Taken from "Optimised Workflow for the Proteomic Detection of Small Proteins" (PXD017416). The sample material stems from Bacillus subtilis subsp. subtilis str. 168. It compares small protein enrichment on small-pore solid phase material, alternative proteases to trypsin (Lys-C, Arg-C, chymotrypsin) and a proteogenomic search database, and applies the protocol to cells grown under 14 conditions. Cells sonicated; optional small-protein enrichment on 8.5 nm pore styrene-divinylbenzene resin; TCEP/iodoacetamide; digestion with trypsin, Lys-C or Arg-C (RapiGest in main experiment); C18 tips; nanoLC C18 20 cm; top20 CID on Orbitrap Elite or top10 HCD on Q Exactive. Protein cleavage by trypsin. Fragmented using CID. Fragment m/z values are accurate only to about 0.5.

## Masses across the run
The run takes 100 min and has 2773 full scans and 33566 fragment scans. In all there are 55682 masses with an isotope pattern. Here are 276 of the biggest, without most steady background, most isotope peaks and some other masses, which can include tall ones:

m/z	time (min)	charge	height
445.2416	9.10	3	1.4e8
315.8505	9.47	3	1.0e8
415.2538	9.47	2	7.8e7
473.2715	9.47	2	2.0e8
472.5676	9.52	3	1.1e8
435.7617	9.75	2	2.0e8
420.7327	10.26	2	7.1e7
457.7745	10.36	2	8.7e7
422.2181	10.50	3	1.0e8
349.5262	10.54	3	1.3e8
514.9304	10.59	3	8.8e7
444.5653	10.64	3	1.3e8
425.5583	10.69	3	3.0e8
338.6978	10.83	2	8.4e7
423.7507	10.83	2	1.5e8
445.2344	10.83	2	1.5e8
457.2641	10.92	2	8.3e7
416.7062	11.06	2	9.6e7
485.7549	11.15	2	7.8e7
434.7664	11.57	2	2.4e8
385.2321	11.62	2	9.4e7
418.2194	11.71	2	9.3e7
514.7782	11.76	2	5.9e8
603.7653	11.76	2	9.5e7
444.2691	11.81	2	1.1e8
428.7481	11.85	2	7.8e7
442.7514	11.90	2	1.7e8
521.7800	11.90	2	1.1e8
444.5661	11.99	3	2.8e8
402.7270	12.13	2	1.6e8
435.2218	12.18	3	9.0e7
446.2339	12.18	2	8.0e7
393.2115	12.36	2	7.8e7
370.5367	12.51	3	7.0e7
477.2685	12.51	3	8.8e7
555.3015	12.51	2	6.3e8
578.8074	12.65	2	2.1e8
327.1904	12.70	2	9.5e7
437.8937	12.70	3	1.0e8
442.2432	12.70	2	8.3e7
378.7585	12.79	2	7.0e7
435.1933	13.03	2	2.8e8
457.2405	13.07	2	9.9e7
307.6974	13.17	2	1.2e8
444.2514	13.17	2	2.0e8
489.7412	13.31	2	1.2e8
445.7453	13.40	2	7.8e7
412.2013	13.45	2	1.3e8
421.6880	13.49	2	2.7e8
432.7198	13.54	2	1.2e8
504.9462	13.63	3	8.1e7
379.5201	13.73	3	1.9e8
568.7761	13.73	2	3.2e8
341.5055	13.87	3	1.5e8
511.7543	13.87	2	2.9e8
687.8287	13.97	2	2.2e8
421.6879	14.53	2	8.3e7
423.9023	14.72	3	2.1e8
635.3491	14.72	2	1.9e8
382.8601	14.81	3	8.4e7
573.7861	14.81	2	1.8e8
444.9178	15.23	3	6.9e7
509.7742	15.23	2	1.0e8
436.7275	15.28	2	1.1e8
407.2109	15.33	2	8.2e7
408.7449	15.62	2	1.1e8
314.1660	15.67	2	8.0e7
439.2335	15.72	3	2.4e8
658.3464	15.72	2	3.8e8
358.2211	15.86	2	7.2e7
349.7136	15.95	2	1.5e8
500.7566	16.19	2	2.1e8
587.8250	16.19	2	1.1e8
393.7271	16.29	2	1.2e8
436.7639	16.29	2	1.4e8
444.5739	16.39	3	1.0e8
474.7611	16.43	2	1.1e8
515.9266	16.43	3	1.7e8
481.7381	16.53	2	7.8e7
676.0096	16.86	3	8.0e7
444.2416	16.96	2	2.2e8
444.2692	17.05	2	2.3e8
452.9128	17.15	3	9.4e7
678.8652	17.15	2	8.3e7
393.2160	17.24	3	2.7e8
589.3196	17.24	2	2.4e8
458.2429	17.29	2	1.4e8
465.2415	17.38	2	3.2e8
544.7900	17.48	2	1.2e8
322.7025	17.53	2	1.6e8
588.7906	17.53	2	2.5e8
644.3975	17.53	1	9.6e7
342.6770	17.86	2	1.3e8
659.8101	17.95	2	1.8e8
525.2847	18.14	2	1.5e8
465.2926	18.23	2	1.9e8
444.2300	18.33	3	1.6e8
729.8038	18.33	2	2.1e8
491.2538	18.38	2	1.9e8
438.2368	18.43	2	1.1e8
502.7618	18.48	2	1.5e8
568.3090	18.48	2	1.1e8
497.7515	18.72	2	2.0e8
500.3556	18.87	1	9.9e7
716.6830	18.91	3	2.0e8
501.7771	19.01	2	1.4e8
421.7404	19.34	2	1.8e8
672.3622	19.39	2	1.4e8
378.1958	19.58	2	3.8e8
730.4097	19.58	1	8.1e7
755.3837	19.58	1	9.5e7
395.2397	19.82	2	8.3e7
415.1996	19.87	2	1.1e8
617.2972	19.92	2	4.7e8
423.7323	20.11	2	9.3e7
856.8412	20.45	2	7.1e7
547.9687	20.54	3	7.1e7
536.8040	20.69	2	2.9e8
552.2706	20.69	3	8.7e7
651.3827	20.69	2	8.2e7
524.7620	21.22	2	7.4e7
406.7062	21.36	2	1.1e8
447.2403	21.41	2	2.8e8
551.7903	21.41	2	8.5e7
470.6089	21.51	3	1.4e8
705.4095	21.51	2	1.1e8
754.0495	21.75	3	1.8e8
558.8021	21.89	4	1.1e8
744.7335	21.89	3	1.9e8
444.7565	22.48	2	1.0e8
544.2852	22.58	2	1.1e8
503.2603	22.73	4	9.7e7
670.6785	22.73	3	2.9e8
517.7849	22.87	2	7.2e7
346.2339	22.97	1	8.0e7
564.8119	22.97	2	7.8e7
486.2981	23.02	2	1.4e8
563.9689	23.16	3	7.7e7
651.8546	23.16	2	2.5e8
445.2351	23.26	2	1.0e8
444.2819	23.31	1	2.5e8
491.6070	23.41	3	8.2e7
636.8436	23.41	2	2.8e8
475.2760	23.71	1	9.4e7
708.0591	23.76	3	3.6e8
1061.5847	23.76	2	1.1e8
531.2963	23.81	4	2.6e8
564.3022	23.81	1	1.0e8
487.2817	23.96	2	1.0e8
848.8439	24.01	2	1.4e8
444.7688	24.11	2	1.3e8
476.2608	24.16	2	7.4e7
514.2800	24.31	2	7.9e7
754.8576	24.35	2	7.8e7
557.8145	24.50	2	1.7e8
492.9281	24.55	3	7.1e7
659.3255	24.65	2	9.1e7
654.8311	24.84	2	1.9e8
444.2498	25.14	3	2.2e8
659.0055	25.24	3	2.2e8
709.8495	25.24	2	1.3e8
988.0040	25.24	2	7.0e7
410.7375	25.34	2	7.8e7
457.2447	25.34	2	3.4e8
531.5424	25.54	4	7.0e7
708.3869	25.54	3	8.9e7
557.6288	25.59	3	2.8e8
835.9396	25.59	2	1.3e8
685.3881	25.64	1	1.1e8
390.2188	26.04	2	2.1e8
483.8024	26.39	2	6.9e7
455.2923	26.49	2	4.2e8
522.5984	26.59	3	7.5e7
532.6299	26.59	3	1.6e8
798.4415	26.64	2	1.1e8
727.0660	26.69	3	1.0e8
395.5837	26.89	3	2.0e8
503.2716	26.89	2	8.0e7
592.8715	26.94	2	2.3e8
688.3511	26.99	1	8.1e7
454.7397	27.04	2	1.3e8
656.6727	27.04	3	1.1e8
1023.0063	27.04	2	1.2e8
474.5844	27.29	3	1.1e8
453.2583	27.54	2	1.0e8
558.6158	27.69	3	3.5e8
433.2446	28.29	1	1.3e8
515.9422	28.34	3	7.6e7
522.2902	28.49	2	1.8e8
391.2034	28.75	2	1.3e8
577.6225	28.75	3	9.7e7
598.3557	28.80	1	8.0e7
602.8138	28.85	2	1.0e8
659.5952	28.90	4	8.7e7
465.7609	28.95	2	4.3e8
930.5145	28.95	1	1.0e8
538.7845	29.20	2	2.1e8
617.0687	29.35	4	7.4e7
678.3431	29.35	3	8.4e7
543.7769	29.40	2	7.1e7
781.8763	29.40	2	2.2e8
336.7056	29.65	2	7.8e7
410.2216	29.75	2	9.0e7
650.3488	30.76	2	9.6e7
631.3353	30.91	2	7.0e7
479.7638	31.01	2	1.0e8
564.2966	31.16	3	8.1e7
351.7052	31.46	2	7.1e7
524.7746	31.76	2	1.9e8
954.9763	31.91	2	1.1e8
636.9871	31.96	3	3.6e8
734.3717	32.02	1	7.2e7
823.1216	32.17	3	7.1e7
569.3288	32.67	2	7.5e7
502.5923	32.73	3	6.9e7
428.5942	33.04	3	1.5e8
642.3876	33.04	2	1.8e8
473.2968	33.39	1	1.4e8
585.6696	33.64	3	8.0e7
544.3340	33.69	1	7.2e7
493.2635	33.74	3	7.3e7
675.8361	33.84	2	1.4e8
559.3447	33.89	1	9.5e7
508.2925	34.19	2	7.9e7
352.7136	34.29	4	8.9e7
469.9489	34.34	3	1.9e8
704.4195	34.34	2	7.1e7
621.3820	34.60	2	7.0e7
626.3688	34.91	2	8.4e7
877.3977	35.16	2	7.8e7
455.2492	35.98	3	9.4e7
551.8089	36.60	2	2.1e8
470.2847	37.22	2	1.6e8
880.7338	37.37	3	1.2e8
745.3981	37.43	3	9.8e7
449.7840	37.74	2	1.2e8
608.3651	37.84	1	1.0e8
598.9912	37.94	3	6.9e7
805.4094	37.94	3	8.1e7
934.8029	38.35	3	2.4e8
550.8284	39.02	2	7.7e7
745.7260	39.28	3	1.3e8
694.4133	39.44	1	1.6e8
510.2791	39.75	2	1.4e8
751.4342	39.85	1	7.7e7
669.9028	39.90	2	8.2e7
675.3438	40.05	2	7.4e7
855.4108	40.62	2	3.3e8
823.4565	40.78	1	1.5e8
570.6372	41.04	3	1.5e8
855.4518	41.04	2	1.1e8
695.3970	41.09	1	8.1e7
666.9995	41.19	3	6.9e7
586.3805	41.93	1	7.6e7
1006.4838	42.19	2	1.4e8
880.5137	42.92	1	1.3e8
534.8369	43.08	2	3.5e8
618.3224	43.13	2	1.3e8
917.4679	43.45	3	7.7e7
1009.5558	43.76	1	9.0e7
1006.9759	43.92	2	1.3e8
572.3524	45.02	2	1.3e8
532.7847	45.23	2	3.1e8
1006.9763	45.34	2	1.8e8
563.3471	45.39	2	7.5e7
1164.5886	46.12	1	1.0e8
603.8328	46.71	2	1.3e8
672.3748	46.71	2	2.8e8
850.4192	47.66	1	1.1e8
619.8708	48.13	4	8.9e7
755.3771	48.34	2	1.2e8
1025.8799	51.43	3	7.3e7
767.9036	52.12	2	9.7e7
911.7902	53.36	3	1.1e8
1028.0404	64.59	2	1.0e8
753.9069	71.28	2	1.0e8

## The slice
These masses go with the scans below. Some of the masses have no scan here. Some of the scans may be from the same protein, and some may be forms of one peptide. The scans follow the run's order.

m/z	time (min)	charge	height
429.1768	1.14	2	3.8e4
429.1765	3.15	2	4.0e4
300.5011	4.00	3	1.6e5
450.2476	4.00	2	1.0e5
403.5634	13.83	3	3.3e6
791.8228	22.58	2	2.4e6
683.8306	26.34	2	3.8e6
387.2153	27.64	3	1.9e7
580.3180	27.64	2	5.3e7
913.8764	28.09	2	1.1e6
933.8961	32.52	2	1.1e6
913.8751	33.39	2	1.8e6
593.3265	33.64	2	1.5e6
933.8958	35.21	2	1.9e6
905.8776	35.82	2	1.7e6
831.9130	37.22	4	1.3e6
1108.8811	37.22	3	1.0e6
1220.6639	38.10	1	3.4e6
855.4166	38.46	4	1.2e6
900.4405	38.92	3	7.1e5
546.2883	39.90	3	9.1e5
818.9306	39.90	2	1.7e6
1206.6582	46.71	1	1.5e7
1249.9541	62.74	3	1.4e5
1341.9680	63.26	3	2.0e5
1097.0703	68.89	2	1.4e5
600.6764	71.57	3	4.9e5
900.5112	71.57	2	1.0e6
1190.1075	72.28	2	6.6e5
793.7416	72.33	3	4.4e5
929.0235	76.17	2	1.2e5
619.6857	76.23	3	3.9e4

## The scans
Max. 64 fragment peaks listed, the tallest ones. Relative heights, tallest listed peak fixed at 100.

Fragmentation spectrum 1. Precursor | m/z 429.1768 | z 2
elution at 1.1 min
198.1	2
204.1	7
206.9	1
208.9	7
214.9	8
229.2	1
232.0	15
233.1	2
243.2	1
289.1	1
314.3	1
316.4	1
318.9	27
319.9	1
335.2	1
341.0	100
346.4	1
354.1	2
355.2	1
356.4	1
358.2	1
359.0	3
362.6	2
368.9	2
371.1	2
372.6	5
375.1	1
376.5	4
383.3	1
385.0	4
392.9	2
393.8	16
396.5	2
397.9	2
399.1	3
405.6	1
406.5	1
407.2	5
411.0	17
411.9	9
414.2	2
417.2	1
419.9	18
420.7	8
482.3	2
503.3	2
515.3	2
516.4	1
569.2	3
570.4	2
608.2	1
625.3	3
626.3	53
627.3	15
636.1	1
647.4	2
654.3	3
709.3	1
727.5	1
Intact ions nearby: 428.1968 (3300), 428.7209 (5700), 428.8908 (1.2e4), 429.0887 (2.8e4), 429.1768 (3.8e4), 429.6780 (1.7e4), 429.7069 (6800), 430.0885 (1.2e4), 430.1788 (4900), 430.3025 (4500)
Peak annotations: {"y5": 569.2, "y6 +G": 626.3, "y7^2+ +C(+57.02)": 393.8, "b2 +AC(+57.02)": 232.0, "b6": 654.3, "precursor-H2O^2+": 419.9, "y6 13C": 627.3}
Potential peptides:
- AC(+57.02)GSYN(+0.98)GK - 99%
Protein: Large ribosomal subunit protein bL32 (rpmF, O34687)

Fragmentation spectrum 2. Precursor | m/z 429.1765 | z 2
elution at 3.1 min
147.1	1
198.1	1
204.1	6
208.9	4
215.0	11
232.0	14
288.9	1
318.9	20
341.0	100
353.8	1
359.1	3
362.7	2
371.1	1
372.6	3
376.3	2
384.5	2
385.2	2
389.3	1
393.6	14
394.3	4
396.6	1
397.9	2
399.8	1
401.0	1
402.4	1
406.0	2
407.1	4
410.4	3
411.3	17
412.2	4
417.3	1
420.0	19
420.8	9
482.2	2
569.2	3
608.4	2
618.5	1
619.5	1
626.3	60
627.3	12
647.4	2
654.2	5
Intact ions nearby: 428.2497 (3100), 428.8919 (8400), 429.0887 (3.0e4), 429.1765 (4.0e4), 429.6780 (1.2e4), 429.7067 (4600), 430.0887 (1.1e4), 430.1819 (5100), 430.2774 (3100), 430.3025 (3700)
The same precursor as scan 1, but 2 min later. Shared peaks include that scan's b2, b6, y5, y6 and y7^2+.
Peak annotations: {"y5": 569.2, "y6 +G": 626.3, "y7^2+ +C(+57.02)": 393.6, "b2 +AC(+57.02)": 232.0, "b6": 654.2, "b2-NH3": 215.0, "b4-NH3": 359.1, "precursor-H2O^2+": 420.0, "y6 13C": 627.3}
Potential peptides:
- AC(+57.02)GSYN(+0.98)GK - 99%
Protein: Large ribosomal subunit protein bL32 (rpmF, O34687)

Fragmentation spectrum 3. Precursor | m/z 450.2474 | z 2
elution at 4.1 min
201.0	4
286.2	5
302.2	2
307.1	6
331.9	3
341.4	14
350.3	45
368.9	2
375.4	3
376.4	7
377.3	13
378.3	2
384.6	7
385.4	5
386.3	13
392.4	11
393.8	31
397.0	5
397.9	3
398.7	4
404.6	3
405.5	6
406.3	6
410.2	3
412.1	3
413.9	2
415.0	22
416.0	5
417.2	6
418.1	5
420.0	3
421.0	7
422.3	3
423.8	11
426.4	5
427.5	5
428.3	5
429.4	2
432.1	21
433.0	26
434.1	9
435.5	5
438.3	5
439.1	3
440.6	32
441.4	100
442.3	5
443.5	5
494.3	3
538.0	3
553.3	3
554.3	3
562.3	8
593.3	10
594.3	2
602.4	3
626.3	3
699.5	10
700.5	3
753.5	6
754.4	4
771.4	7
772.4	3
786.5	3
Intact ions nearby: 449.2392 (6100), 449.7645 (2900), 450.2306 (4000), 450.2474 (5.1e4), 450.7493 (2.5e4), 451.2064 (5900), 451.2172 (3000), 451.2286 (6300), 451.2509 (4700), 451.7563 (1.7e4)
Peak annotations: {"y2 +C(+57.02)K": 307.1, "y3 +V": 406.3, "y4 +R": 562.3, "y5 +H": 699.5, "y5^2+": 350.3, "y6 +S": 786.5, "y6^2+": 393.8, "b2 +LS": 201.0, "b4 +HR": 494.3, "b5 +V": 593.3, "b6 +C(+57.02)": 753.5, "b6^2+": 377.3, "precursor-H2O^2+": 441.4, "b5 13C": 594.3, "y5 13C": 700.5}
Potential peptides:
- LSHRVC(+57.02)K - 85%
Protein: Large ribosomal subunit protein bL32 (rpmF, O34687)

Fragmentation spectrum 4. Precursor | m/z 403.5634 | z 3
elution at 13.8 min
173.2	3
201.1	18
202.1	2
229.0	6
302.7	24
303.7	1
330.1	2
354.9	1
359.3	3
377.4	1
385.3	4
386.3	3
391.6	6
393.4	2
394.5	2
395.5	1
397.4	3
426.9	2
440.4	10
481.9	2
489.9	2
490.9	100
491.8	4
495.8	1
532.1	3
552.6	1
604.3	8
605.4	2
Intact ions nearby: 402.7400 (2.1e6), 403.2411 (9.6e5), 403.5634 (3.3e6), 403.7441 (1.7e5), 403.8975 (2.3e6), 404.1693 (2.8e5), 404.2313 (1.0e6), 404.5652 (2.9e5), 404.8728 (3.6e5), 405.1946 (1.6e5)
Peak annotations: {"y7^2+": 440.4, "y8^2+ +T": 490.9, "b2 +DI": 229.0, "a2": 201.1}
Potential peptides:
- DITGYRSIRK - 98%
Protein: Putative cysteine protease YraA (yraA, O06006)

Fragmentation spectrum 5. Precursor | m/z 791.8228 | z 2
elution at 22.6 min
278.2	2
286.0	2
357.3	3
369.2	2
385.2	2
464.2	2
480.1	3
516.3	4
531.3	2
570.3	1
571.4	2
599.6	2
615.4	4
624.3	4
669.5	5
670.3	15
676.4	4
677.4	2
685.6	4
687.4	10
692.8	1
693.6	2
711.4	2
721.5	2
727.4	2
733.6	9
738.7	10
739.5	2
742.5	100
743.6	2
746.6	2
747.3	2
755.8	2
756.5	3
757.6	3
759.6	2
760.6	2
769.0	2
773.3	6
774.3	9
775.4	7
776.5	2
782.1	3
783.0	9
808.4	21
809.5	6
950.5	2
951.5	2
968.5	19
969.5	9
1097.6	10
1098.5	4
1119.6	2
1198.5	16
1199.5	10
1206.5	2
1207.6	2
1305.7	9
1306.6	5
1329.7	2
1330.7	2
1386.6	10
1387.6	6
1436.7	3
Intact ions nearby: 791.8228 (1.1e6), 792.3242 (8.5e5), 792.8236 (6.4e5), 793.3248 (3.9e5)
Peak annotations: {"y2 +MK": 278.2, "y4 +GE": 464.2, "y5 +C(+57.02)": 624.3, "y6 +S": 711.4, "y7 +P": 808.4, "y8 +C(+57.02)": 968.5, "y9 +E": 1097.6, "y10 +T": 1198.5, "y12 +GM": 1386.6, "y13^2+ +P": 742.5, "b4": 385.2, "b6 +TE": 615.4, "b7 +C(+57.02)": 775.4, "b12": 1305.7, "b13 +M": 1436.7, "y8-NH3": 951.5, "y13-H2O^2+": 733.6, "a4": 357.3, "precursor-H2O^2+": 783.0, "b7 13C": 776.5, "y7 13C": 809.5, "y8 13C": 969.5, "y9 13C": 1098.5, "y10 13C": 1199.5, "b12 13C": 1306.6, "y12 13C": 1387.6}
Potential peptides:
- VPGMTEC(+57.02)PSC(+57.02)GEMK - 99%
Protein: Large ribosomal subunit protein bL32 (rpmF, O34687)

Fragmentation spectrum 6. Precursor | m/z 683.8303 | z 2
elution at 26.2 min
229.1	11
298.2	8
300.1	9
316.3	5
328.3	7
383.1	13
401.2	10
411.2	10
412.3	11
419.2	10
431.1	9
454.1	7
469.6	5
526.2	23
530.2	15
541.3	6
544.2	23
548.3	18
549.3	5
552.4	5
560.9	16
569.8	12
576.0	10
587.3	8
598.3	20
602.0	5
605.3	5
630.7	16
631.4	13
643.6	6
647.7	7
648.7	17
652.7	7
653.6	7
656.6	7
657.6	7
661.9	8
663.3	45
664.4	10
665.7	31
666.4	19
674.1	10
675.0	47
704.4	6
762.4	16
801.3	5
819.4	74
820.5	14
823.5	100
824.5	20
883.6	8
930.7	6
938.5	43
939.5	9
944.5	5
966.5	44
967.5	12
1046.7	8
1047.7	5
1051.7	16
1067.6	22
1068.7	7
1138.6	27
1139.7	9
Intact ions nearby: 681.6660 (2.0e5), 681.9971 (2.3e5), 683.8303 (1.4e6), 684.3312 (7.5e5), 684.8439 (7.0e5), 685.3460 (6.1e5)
Peak annotations: {"y3 +VQH": 383.1, "y4 +A": 454.1, "y5 +S": 541.3, "y6 +G": 598.3, "y8 +PQ": 823.5, "y9 +D": 938.5, "y10 +L": 1051.7, "y11^2+ +V": 576.0, "b3 +ESV": 316.3, "b5 +LD": 544.2, "b3-H2O": 298.2, "b4-H2O": 411.2, "b10-H2O": 966.5, "a4": 401.2, "y8^2+ or b4-NH3": 412.3, "b5-H2O or y10^2+": 526.2, "precursor-H2O^2+": 675.0, "y8 13C": 824.5, "y9 13C": 939.5, "b10-H2O 13C": 967.5}
Potential peptides:
- ESVLDPQGSAVQH - 98%
Protein: Phosphoribosylformylglycinamidine synthase subunit PurS (purS, P12049)

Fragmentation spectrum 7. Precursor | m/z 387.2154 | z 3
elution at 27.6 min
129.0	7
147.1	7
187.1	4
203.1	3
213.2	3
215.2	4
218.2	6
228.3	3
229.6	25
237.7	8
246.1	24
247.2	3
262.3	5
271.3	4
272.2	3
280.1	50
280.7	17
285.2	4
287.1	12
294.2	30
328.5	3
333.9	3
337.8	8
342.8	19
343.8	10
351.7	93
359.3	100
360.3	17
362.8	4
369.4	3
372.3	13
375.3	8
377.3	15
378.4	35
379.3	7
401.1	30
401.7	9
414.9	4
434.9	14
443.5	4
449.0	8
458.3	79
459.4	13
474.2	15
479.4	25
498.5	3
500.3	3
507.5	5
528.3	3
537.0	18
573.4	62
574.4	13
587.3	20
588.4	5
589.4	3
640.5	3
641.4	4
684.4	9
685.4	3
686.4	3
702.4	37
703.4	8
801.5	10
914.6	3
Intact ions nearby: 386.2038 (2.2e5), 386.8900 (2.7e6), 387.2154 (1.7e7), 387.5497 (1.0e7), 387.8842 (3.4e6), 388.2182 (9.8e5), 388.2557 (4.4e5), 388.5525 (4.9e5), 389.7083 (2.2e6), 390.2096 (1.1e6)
Peak annotations: {"y1 +K": 147.1, "y2 +V": 246.1, "y3 +L": 359.3, "y4 +V": 458.3, "y4^2+": 229.6, "y5 +D": 573.4, "y5^2+": 287.1, "y7 +DL": 801.5, "y8^2+ +R": 479.4, "y9^2+ +D": 537.0, "b2 +SD": 203.1, "b4 +RD": 474.2, "b4^2+": 237.7, "b5 +L": 587.3, "b5^2+": 294.2, "b6 +D": 702.4, "b6^2+": 351.7, "b8 +VL": 914.6, "y2-H2O": 228.3, "b6-H2O^2+": 342.8, "b8-H2O^2+": 449.0, "b7^2+ or y7^2+": 401.1, "y3 13C": 360.3, "y4 13C": 459.4, "y5 13C": 574.4, "b5 13C": 588.4, "b6 13C": 703.4}
Potential peptides:
- SDRDLDVLVK - 99%
Protein: Phosphoribosylformylglycinamidine synthase subunit PurS (purS, P12049)

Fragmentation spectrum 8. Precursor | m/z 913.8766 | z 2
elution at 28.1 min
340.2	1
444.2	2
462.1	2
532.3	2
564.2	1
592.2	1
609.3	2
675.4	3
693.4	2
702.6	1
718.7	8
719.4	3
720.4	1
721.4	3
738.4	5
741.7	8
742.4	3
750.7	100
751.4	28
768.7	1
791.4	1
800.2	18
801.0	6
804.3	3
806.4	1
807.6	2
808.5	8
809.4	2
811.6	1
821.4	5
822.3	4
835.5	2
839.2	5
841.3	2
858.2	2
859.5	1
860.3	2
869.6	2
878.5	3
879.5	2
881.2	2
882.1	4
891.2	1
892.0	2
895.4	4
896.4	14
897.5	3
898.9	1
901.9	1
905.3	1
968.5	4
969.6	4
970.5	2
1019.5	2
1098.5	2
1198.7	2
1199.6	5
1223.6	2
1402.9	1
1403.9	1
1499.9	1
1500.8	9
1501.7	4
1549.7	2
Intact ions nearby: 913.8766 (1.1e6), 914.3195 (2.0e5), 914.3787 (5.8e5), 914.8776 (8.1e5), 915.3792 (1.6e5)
Peak annotations: no assignments
Potential peptides: unknown

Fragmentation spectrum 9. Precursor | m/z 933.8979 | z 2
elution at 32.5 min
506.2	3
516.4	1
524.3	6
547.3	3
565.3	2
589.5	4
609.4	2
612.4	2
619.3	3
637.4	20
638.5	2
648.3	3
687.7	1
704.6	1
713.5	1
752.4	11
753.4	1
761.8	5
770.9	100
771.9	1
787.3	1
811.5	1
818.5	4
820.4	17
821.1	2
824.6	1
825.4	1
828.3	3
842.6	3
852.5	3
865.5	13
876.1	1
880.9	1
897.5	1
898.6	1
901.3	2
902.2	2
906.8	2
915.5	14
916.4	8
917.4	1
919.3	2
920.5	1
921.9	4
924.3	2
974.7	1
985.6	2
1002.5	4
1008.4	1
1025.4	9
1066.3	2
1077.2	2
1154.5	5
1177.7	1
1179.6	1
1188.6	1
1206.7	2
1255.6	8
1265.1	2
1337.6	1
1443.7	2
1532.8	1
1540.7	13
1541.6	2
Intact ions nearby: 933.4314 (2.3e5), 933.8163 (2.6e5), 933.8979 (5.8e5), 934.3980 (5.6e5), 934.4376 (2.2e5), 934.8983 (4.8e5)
Peak annotations: {"y7": 865.5, "y8 +C(+57.02)": 1025.4, "y9 +E": 1154.5, "y10 +T": 1255.6, "y12 +GM": 1443.7, "y13 +P": 1540.7, "y13^2+": 770.9, "y14^2+ +V": 820.4, "b8": 842.6, "b9 +C(+57.02)": 1002.5, "y10-H2O^2+": 619.3, "y13-H2O^2+": 761.8, "b9-NH3": 985.6, "y13 13C": 1541.6}
Potential peptides:
- LNVPGMTEC(+57.02)PSC(+57.02)GEM(+57.02)K - 50%
- LNVPGMTEC(+57.02)PSC(+57.02)GE(+57.02)MK - 20%
Localization is not certain.
Protein: Large ribosomal subunit protein bL32 (rpmF, O34687), if the peptide is right

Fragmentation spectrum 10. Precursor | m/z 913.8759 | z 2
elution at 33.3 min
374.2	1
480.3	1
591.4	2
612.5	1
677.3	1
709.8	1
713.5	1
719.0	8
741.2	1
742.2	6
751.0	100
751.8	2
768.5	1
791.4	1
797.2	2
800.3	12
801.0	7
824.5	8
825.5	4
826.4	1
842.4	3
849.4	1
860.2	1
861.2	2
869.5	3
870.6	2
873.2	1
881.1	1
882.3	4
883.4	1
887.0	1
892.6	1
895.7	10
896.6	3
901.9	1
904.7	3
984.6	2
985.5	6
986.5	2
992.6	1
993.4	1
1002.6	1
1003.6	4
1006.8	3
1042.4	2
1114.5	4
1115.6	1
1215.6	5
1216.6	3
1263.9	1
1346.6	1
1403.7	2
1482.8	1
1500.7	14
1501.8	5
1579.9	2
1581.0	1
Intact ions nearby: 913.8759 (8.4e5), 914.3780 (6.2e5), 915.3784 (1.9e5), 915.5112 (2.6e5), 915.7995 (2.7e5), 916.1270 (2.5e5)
Peak annotations: no assignments
Potential peptides: no confident match

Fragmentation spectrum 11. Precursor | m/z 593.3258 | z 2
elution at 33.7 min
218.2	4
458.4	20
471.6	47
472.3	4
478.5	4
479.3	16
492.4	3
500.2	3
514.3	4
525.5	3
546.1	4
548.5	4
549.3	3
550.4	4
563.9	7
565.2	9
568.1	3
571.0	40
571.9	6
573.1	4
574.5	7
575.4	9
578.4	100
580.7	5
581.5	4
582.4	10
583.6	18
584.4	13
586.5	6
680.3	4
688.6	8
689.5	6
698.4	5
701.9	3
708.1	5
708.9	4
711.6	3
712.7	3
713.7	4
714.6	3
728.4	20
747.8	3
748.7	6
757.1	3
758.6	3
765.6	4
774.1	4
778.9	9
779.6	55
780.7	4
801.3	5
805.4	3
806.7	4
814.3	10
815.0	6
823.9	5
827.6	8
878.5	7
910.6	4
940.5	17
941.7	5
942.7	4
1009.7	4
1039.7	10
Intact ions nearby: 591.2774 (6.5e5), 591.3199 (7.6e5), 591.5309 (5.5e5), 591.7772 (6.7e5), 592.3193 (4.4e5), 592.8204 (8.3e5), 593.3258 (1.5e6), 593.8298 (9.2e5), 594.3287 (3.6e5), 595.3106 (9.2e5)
Peak annotations: no assignments
Potential peptides: unassigned

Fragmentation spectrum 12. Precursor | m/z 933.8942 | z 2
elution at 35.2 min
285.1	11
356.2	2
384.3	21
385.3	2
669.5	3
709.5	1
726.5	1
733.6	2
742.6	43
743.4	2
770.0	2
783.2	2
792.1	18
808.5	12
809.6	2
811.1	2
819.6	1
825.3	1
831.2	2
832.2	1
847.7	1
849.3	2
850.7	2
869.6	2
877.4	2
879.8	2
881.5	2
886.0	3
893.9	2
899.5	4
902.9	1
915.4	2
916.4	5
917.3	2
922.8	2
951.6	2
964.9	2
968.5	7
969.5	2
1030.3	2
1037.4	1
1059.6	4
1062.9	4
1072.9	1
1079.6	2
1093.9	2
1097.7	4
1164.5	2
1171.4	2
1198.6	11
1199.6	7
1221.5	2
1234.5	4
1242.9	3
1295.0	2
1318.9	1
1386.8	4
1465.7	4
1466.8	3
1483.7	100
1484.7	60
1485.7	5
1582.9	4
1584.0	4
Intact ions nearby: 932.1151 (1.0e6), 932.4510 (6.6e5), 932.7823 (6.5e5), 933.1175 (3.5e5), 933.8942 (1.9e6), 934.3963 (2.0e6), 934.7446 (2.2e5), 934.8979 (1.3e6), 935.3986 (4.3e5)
Compared with scan 5, the neutral mass is about 284.14 Da heavier. Recurring here: that scan's y7, y8, y10 and y13^2+. Moved by the same mass: scan 5's b4 to 669.5 (b6 here), b6 to 899.5 (b8 here), b7 to 1059.6 (b9 here).
Peak annotations: {"y7": 808.5, "y8 +C(+57.02)": 968.5, "y10 +TE": 1198.6, "y13 +PGM": 1483.7, "y13^2+": 742.6, "y14 +V": 1582.9, "y14^2+": 792.1, "b3 +(+57.02)-LNV": 384.3, "b6 +PGM": 669.5, "b8 +TE": 899.5, "b9 +C(+57.02)": 1059.6, "y13-H2O": 1465.7, "b8-H2O": 881.5, "b3 13C": 385.3, "y7 13C": 809.6, "y8 13C": 969.5, "y10 13C": 1199.6, "y13-H2O 13C": 1466.8, "y13 13C": 1484.7, "y14 13C": 1584.0}
Potential peptides:
- (+57.02)-LNVPGMTEC(+57.02)PSC(+57.02)GEMK - 65%
Protein: Large ribosomal subunit protein bL32 (rpmF, O34687), if the peptide is right

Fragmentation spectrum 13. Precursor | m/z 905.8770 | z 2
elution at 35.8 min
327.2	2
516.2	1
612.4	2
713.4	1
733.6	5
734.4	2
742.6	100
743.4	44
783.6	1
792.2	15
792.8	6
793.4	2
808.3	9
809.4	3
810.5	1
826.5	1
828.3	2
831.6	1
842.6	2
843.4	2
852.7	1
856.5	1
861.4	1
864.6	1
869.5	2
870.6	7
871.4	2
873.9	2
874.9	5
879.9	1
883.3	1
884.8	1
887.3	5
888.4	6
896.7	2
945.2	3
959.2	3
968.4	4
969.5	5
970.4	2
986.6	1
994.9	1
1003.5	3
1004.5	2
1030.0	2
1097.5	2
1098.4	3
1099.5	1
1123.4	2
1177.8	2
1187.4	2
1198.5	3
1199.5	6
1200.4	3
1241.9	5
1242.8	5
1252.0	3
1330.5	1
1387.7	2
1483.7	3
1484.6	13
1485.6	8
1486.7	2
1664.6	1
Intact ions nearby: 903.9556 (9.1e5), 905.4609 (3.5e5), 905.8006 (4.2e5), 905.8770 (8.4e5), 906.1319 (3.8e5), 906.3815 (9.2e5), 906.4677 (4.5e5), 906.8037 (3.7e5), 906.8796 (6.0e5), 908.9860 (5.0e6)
Peak annotations: no assignments
Potential peptides: no reliable match

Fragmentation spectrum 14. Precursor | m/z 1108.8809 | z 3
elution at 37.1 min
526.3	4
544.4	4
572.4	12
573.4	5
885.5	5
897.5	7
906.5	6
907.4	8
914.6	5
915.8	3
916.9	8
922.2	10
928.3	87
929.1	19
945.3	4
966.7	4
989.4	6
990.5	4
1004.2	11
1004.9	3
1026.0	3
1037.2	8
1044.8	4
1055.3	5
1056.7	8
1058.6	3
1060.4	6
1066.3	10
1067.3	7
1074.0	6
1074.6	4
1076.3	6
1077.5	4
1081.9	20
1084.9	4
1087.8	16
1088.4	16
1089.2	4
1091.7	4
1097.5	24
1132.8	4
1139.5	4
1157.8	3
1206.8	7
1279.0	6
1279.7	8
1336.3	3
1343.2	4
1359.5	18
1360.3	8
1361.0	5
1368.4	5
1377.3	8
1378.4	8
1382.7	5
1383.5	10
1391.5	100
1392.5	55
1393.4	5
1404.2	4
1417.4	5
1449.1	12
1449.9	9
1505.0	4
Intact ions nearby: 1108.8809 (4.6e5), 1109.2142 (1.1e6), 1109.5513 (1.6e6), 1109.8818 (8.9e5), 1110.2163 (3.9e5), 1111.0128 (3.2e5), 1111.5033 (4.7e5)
Peak annotations: {"y5": 572.4, "y8 +VQD": 914.6, "y25^2+": 1391.5, "y25^3+": 928.3, "y26^2+ +D": 1449.1, "y27^3+ +L": 1004.2, "b5": 544.4, "b25^2+": 1377.3, "b5-H2O": 526.3, "y29^3+ or b11-NH3": 1066.3, "y5 13C": 573.4}
Potential peptides:
- ESVLDPQGSAVQHALHSM(+15.99)TYNEVQDVRIGK - 90%
Protein: Phosphoribosylformylglycinamidine synthase subunit PurS (purS, P12049)

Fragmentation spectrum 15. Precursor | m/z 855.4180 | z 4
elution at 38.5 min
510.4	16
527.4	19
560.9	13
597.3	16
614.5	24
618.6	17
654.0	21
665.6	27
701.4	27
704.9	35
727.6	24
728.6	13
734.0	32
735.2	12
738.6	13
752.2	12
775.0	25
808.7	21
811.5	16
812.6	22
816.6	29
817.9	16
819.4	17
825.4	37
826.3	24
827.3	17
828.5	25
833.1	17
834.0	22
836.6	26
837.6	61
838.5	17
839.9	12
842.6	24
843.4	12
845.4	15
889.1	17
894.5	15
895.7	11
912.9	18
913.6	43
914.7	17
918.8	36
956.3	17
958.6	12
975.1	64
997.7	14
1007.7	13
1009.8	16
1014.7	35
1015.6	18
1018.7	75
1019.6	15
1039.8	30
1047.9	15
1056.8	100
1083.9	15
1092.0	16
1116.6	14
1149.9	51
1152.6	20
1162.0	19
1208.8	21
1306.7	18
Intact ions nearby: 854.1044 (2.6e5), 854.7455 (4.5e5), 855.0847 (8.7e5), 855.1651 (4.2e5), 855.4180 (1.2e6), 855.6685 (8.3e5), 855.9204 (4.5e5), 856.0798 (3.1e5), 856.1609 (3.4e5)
Peak annotations: {"y17^2+": 958.6, "y19^2+ +PV": 1056.8, "y20^2+ +A": 1092.0, "y21^2+ +D": 1149.9, "b10^2+": 560.9, "b11^2+ +D": 618.6, "b12 +A": 1306.7, "b12^2+": 654.0, "b14^2+ +PV": 752.2, "b26^3+": 918.8, "y19^3+ or y12^2+": 704.9, "b8 or y8": 894.5}
Potential peptides:
- LIGHSEQELLDAPVSYEAGRQETASALEM(+15.99)EK as its M+1 isotope - 98%
Protein: Serine protease Do-like HtrB (htrB, Q9R9I1)

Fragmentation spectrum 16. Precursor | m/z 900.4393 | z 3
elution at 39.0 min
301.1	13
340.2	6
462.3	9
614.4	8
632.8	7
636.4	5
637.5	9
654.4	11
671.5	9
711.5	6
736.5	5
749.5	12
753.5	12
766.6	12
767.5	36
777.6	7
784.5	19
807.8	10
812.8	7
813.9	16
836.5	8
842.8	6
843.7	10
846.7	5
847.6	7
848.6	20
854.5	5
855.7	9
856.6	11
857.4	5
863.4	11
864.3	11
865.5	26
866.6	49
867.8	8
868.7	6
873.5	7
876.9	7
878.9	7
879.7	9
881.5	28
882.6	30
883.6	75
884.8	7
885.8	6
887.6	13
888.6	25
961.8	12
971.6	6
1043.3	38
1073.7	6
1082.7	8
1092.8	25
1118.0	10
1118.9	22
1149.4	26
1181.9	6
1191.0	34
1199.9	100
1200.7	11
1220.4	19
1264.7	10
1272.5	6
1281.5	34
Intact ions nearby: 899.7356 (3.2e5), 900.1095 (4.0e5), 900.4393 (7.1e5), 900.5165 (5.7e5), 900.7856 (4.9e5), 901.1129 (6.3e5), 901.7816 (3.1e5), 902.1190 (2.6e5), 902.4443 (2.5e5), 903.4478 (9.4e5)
Peak annotations: {"y11": 1264.7, "y11^2+": 632.8, "y18^2+": 1043.3, "y21^2+ +TLV": 1199.9, "y22^2+ +Y": 1281.5, "b2 +HY": 301.1, "b5 +TLV": 614.4, "b6 +Y": 777.6, "b8-H2O": 971.6, "a6": 749.5, "a7": 864.3, "b20^2+ or y20^2+": 1149.4}
Potential peptides:
- HYTLVYN(+0.98)PFLADTNSSNTEERVK - 35%
- HYTLVYNPFLADTNSSNTEERVK as its M+1 isotope - 30%
- HYTLVYNPFLADTNSSN(+0.98)TEERVK - 10%
- HYTLVYNPFLADTN(+0.98)SSNTEERVK - 5%
Either deamidation, or the instrument picked a heavier isotope.
Protein: Uncharacterized lipoprotein YjhA (yjhA, O34725)

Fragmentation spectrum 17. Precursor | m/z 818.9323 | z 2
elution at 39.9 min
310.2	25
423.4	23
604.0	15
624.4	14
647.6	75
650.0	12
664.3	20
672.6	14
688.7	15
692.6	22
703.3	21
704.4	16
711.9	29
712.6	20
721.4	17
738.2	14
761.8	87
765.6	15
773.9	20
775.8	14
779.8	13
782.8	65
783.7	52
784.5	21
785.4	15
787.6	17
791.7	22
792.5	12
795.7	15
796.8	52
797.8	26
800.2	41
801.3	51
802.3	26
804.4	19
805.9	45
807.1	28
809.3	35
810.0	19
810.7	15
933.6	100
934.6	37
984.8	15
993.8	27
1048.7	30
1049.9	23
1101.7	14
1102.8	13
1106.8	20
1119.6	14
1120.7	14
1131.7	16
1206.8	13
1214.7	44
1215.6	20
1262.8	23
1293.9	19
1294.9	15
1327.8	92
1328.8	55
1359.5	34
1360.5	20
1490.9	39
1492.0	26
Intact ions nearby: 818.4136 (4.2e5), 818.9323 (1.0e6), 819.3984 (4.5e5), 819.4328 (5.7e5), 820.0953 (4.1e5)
Peak annotations: {"y2 +YK": 310.2, "y3 +L": 423.4, "y7": 933.6, "y8 +D": 1048.7, "y9 +A": 1119.6, "y10 +S": 1206.8, "y10^2+": 604.0, "y11 +S": 1293.9, "y11^2+": 647.6, "y12^2+ +E": 711.9, "y13^2+ +V": 761.8, "b11": 1214.7, "b12 +L": 1327.8, "b13 +Y": 1490.9, "y9-H2O or b10": 1101.7, "precursor-H2O^2+": 810.0, "y7 13C": 934.6, "y8 13C": 1049.9, "b11 13C": 1215.6, "y11 13C": 1294.9, "b12 13C": 1328.8, "b13 13C": 1492.0}
Potential peptides:
- DVESSADIRQILYK - 99%
Protein: Serine protease Do-like HtrB (htrB, Q9R9I1)

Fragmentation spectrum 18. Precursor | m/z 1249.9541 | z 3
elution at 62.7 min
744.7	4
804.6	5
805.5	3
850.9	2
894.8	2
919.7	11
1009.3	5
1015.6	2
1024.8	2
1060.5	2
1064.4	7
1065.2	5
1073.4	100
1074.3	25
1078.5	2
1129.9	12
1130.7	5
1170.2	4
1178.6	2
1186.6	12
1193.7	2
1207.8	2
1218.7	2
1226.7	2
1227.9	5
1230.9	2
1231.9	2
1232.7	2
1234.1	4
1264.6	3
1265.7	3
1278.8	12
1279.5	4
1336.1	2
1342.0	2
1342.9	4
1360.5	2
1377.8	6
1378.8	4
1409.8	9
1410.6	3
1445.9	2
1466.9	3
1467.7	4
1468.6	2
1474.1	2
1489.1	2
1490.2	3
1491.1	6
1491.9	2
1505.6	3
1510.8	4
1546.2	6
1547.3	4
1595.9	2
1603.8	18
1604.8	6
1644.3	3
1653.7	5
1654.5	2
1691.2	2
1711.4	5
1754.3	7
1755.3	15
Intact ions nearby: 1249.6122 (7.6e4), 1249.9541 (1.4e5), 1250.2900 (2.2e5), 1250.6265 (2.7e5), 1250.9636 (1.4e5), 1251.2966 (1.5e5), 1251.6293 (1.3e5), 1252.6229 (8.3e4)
Peak annotations: {"y7": 804.6, "y8 +D": 919.7, "y13^2+": 744.7, "y20^2+": 1073.4, "y21^2+ +I": 1129.9, "y25^2+": 1336.1, "y27^2+ +DF": 1466.9, "y29^2+ +AS": 1546.2, "y30^2+ +D": 1603.8, "b11": 1193.7, "b13 +AL": 1377.8, "y7 13C": 805.5, "b13 13C": 1378.8}
Potential peptides:
- (+57.02)-AISDVDASDFDALLIPGGFSPDLLRADDRPGEFAK - 30%
Protein: Putative cysteine protease YraA (yraA, O06006), if the peptide is right

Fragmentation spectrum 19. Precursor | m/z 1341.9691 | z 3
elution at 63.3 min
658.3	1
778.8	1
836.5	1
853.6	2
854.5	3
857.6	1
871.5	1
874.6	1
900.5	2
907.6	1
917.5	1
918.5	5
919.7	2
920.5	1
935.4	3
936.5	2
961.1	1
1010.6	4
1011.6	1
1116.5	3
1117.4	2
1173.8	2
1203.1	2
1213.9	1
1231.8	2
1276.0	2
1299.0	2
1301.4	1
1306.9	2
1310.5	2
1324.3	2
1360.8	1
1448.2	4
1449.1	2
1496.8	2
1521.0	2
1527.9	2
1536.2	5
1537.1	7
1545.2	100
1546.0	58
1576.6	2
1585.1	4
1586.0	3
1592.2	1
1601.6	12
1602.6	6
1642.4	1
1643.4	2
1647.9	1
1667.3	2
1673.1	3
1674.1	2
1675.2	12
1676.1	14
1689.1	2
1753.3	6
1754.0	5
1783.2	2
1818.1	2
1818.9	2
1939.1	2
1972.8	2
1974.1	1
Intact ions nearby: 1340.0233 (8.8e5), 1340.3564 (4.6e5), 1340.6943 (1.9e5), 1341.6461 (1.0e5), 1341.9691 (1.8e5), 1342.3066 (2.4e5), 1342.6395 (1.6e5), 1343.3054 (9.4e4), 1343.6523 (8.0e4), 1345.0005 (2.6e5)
Peak annotations: {"y10": 1116.5, "y14": 1576.6, "y26^2+": 1448.2, "y27^2+ +P": 1496.8, "y28^2+ +P": 1545.2, "y29^2+ +L": 1601.6, "y30^2+ +F": 1675.2, "y32^2+ +GV": 1753.3, "b9": 935.4, "y28-H2O^2+": 1536.2, "b9-NH3": 918.5, "b9 13C": 936.5, "y10 13C": 1117.4}
Potential peptides:
- GM(+15.99)ANEGVFLPPSQ(+0.98)FEGLFLSTAHTDEDIENTIQAAEK - 60%
Protein: Glutamate-1-semialdehyde 2,1-aminomutase (hemL, P30949), if the peptide is right

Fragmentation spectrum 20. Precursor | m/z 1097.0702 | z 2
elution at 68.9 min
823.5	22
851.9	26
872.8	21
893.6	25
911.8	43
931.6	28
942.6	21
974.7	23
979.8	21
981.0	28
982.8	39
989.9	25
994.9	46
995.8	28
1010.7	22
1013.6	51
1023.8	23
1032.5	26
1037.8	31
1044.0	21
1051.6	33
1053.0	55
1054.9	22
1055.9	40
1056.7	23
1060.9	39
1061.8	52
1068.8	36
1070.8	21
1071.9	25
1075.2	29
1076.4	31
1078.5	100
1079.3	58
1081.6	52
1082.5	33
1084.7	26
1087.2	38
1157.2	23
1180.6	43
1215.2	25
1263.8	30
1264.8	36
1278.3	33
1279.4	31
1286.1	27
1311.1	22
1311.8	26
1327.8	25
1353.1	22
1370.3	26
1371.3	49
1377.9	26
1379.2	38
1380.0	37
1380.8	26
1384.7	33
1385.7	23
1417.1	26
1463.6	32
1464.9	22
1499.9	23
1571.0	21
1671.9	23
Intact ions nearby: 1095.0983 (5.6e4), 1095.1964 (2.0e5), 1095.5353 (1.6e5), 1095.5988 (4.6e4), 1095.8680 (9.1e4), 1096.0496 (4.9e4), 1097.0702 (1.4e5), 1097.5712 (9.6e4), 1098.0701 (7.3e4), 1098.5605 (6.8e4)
Peak annotations: {"y7": 823.5, "y9 +DI": 1051.6, "y10 +E": 1180.6, "y11 +F": 1327.8, "y13 +DQ": 1571.0, "y14 +T": 1671.9, "y16^2+ +LV": 942.6, "b9": 1013.6, "b13": 1499.9}
Potential peptides:
- (+26.02)-IAVLVTDQFEDIEYTSPVK - 30%
Protein: Putative cysteine protease YraA (yraA, O06006), if the peptide is right

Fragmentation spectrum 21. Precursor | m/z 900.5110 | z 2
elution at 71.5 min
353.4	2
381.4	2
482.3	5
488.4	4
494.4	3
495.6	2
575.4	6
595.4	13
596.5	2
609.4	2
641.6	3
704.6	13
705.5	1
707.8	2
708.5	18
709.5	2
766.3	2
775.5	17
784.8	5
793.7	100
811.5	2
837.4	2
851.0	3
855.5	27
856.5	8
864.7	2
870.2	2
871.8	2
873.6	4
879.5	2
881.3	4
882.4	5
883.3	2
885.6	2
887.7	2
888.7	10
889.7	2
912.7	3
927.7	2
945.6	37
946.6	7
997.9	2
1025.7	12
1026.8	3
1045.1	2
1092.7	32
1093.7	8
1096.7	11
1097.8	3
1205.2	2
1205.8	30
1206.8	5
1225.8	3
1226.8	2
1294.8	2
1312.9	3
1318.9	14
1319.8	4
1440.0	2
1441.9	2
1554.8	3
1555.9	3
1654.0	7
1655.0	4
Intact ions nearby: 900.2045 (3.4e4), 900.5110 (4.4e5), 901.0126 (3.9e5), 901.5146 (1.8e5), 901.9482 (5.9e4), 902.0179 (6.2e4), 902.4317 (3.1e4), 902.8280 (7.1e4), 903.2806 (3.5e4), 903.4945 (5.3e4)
Peak annotations: {"y4": 488.4, "y5 +S": 575.4, "y6 +E": 704.6, "y7 +A": 775.5, "y8 +L": 888.7, "y9 +G": 945.6, "y10 +F": 1092.7, "y11 +L": 1205.8, "y12 +I": 1318.9, "y15^2+ +PGL": 793.7, "y16^2+ +D": 851.0, "b5": 482.3, "b6 +I": 595.4, "b7 +L": 708.5, "b8 +F": 855.5, "b9 +G": 912.7, "b10 +L": 1025.7, "b11 +A": 1096.7, "b12 +E": 1225.8, "b13 +S": 1312.9, "b15 +EL": 1554.8, "b16 +V": 1654.0, "y9-H2O": 927.7, "b13-H2O": 1294.8, "b6 13C": 596.5, "y6 13C": 705.5, "b7 13C": 709.5, "b8 13C": 856.5, "y8 13C": 889.7, "y9 13C": 946.6, "b10 13C": 1026.8, "y10 13C": 1093.7, "b11 13C": 1097.8, "y11 13C": 1206.8, "b12 13C": 1226.8, "y12 13C": 1319.8, "b15 13C": 1555.9, "b16 13C": 1655.0}
Potential peptides:
- VDPGLILFGLAESELVK - 99%
Protein: 5-oxoprolinase subunit A (pxpA, P42963)

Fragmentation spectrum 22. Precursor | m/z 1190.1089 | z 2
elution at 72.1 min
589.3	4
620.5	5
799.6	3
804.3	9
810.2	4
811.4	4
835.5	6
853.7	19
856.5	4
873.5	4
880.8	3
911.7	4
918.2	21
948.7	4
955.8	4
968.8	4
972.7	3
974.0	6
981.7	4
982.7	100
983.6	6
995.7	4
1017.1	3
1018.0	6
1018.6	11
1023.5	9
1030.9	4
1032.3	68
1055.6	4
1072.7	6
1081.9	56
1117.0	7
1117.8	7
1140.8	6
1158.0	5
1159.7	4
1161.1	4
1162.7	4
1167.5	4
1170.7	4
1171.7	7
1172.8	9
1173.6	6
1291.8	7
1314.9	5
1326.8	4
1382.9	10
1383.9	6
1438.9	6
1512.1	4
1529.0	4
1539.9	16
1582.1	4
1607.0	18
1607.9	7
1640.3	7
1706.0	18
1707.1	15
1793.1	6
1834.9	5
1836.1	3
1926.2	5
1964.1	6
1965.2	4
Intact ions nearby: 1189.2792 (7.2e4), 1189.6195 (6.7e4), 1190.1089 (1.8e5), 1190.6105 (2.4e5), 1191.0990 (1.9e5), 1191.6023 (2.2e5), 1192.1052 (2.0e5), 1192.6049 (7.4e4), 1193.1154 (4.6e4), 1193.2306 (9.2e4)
Peak annotations: {"b9": 995.7, "b11 +YR": 1314.9, "b13 +YE": 1607.0, "b13^2+": 804.3, "b14 +V": 1706.0, "b14^2+": 853.7, "b15 +E": 1834.9, "b15^2+": 918.2, "b16 +E": 1964.1, "b16^2+": 982.7, "b17^2+ +V": 1032.3, "b18^2+ +V": 1081.9, "b6-H2O": 620.5, "b10-H2O": 1140.8, "b13 13C": 1607.9, "b14 13C": 1707.1, "b16 13C": 1965.2}
Potential peptides:
- (+26.02)-LLANTVIEDYRYEVEEVVAQ - 85%
Protein: Phosphoribosylformylglycinamidine synthase subunit PurS (purS, P12049)

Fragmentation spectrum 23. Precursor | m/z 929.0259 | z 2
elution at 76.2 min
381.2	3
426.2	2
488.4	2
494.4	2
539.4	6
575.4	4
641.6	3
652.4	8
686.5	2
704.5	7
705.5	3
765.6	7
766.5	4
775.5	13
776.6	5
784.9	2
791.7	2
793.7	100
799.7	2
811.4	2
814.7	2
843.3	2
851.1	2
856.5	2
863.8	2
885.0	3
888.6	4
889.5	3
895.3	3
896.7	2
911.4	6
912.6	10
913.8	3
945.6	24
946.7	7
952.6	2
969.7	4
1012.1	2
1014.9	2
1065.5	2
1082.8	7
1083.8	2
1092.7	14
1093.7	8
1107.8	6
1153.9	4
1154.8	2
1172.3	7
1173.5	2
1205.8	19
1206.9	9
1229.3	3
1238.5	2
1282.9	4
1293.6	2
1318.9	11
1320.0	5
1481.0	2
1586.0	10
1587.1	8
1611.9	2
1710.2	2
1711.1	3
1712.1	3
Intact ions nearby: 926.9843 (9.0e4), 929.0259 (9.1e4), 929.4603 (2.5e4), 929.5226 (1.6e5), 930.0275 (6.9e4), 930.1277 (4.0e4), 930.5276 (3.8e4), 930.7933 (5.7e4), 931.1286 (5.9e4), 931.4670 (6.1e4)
Relative to scan 21, the neutral mass is about 57.03 Da heavier. Recurring here: that scan's y7, y8, y9, y10, y11, y12, y15^2+ and y16^2+. Moved by the same mass: scan 21's b5 to 539.4, b6 to 652.4, b7 to 765.6, b8 to 912.6, b9 to 969.7.
Peak annotations: {"y4": 488.4, "y5 +S": 575.4, "y6 +E": 704.5, "y7 +A": 775.5, "y8 +L": 888.6, "y9 +G": 945.6, "y10 +F": 1092.7, "y11 +L": 1205.8, "y12 +I": 1318.9, "y15 +PGL": 1586.0, "y15^2+": 793.7, "y16^2+ +D": 851.1, "b5": 539.4, "b6 +I": 652.4, "b7 +L": 765.6, "b8 +F": 912.6, "b9 +G": 969.7, "b10 +L": 1082.8, "b11 +A": 1153.9, "b12 +E": 1282.9, "b16": 1711.1, "y6 13C": 705.5, "b7 13C": 766.5, "y7 13C": 776.6, "y8 13C": 889.5, "b8 13C": 913.8, "y9 13C": 946.7, "b10 13C": 1083.8, "y10 13C": 1093.7, "b11 13C": 1154.8, "y11 13C": 1206.9, "y12 13C": 1320.0, "y15 13C": 1587.1, "b16 13C": 1712.1}
Potential peptides:
- (+57.02)-VDPGLILFGLAESELVK - 85%
Protein: 5-oxoprolinase subunit A (pxpA, P42963)

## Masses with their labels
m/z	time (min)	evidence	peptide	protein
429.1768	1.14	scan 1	AC(+57.02)GSYN(+0.98)GK	rpmF
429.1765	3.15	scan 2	AC(+57.02)GSYN(+0.98)GK	rpmF
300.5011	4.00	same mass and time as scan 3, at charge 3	LSHRVC(+57.02)K	rpmF
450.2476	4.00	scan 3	LSHRVC(+57.02)K	rpmF
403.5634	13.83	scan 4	DITGYRSIRK	yraA
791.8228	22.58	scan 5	VPGMTEC(+57.02)PSC(+57.02)GEMK	rpmF
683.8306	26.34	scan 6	ESVLDPQGSAVQH	purS
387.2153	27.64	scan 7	SDRDLDVLVK	purS
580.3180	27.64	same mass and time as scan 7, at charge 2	SDRDLDVLVK	purS
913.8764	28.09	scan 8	not assigned	-
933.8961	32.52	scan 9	LNVPGMTEC(+57.02)PSC(+57.02)GEM(+57.02)K (only a guess)	rpmF, if the peptide is right
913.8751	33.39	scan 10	not assigned	-
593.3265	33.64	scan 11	not assigned	-
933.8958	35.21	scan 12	(+57.02)-LNVPGMTEC(+57.02)PSC(+57.02)GEMK (uncertain)	rpmF, if the peptide is right
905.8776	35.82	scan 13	not assigned	-
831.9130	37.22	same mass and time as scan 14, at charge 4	ESVLDPQGSAVQHALHSM(+15.99)TYNEVQDVRIGK	purS
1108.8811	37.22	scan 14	ESVLDPQGSAVQHALHSM(+15.99)TYNEVQDVRIGK	purS
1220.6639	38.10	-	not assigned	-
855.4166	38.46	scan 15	LIGHSEQELLDAPVSYEAGRQETASALEM(+15.99)EK as its M+1 isotope	htrB
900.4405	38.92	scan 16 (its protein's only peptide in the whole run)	HYTLVYN(+0.98)PFLADTNSSNTEERVK (uncertain)	yjhA (rests on one peptide)
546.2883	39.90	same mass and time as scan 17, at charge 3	DVESSADIRQILYK	htrB
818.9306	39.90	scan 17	DVESSADIRQILYK	htrB
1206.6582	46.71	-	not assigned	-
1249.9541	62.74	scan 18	(+57.02)-AISDVDASDFDALLIPGGFSPDLLRADDRPGEFAK (only a guess)	yraA, if the peptide is right
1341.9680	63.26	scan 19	GM(+15.99)ANEGVFLPPSQ(+0.98)FEGLFLSTAHTDEDIENTIQAAEK (uncertain)	hemL, if the peptide is right
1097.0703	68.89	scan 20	(+26.02)-IAVLVTDQFEDIEYTSPVK (only a guess)	yraA, if the peptide is right
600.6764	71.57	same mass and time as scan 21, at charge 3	VDPGLILFGLAESELVK	pxpA
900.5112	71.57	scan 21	VDPGLILFGLAESELVK	pxpA
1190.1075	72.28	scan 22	(+26.02)-LLANTVIEDYRYEVEEVVAQ	purS
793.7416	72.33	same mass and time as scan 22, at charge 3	(+26.02)-LLANTVIEDYRYEVEEVVAQ	purS
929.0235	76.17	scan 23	(+57.02)-VDPGLILFGLAESELVK	pxpA
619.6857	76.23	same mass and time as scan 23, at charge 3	(+57.02)-VDPGLILFGLAESELVK	pxpA

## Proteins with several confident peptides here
- Scans 1, 2, 3 and 5: 3 peptides of Large ribosomal subunit protein bL32 (rpmF, O34687). These scans cover residues 24-52 of its 59 residues. Scans 9 and 12 may belong here too.
- Scans 6, 7, 14 and 22: 4 peptides of Phosphoribosylformylglycinamidine synthase subunit PurS (purS, P12049). These scans cover residues 12-41, 50-59 and 65-84 of its 84 residues.
- Scans 15 and 17: 2 peptides of Serine protease Do-like HtrB (htrB, Q9R9I1). These scans cover residues 29-59 and 411-424 of its 458 residues.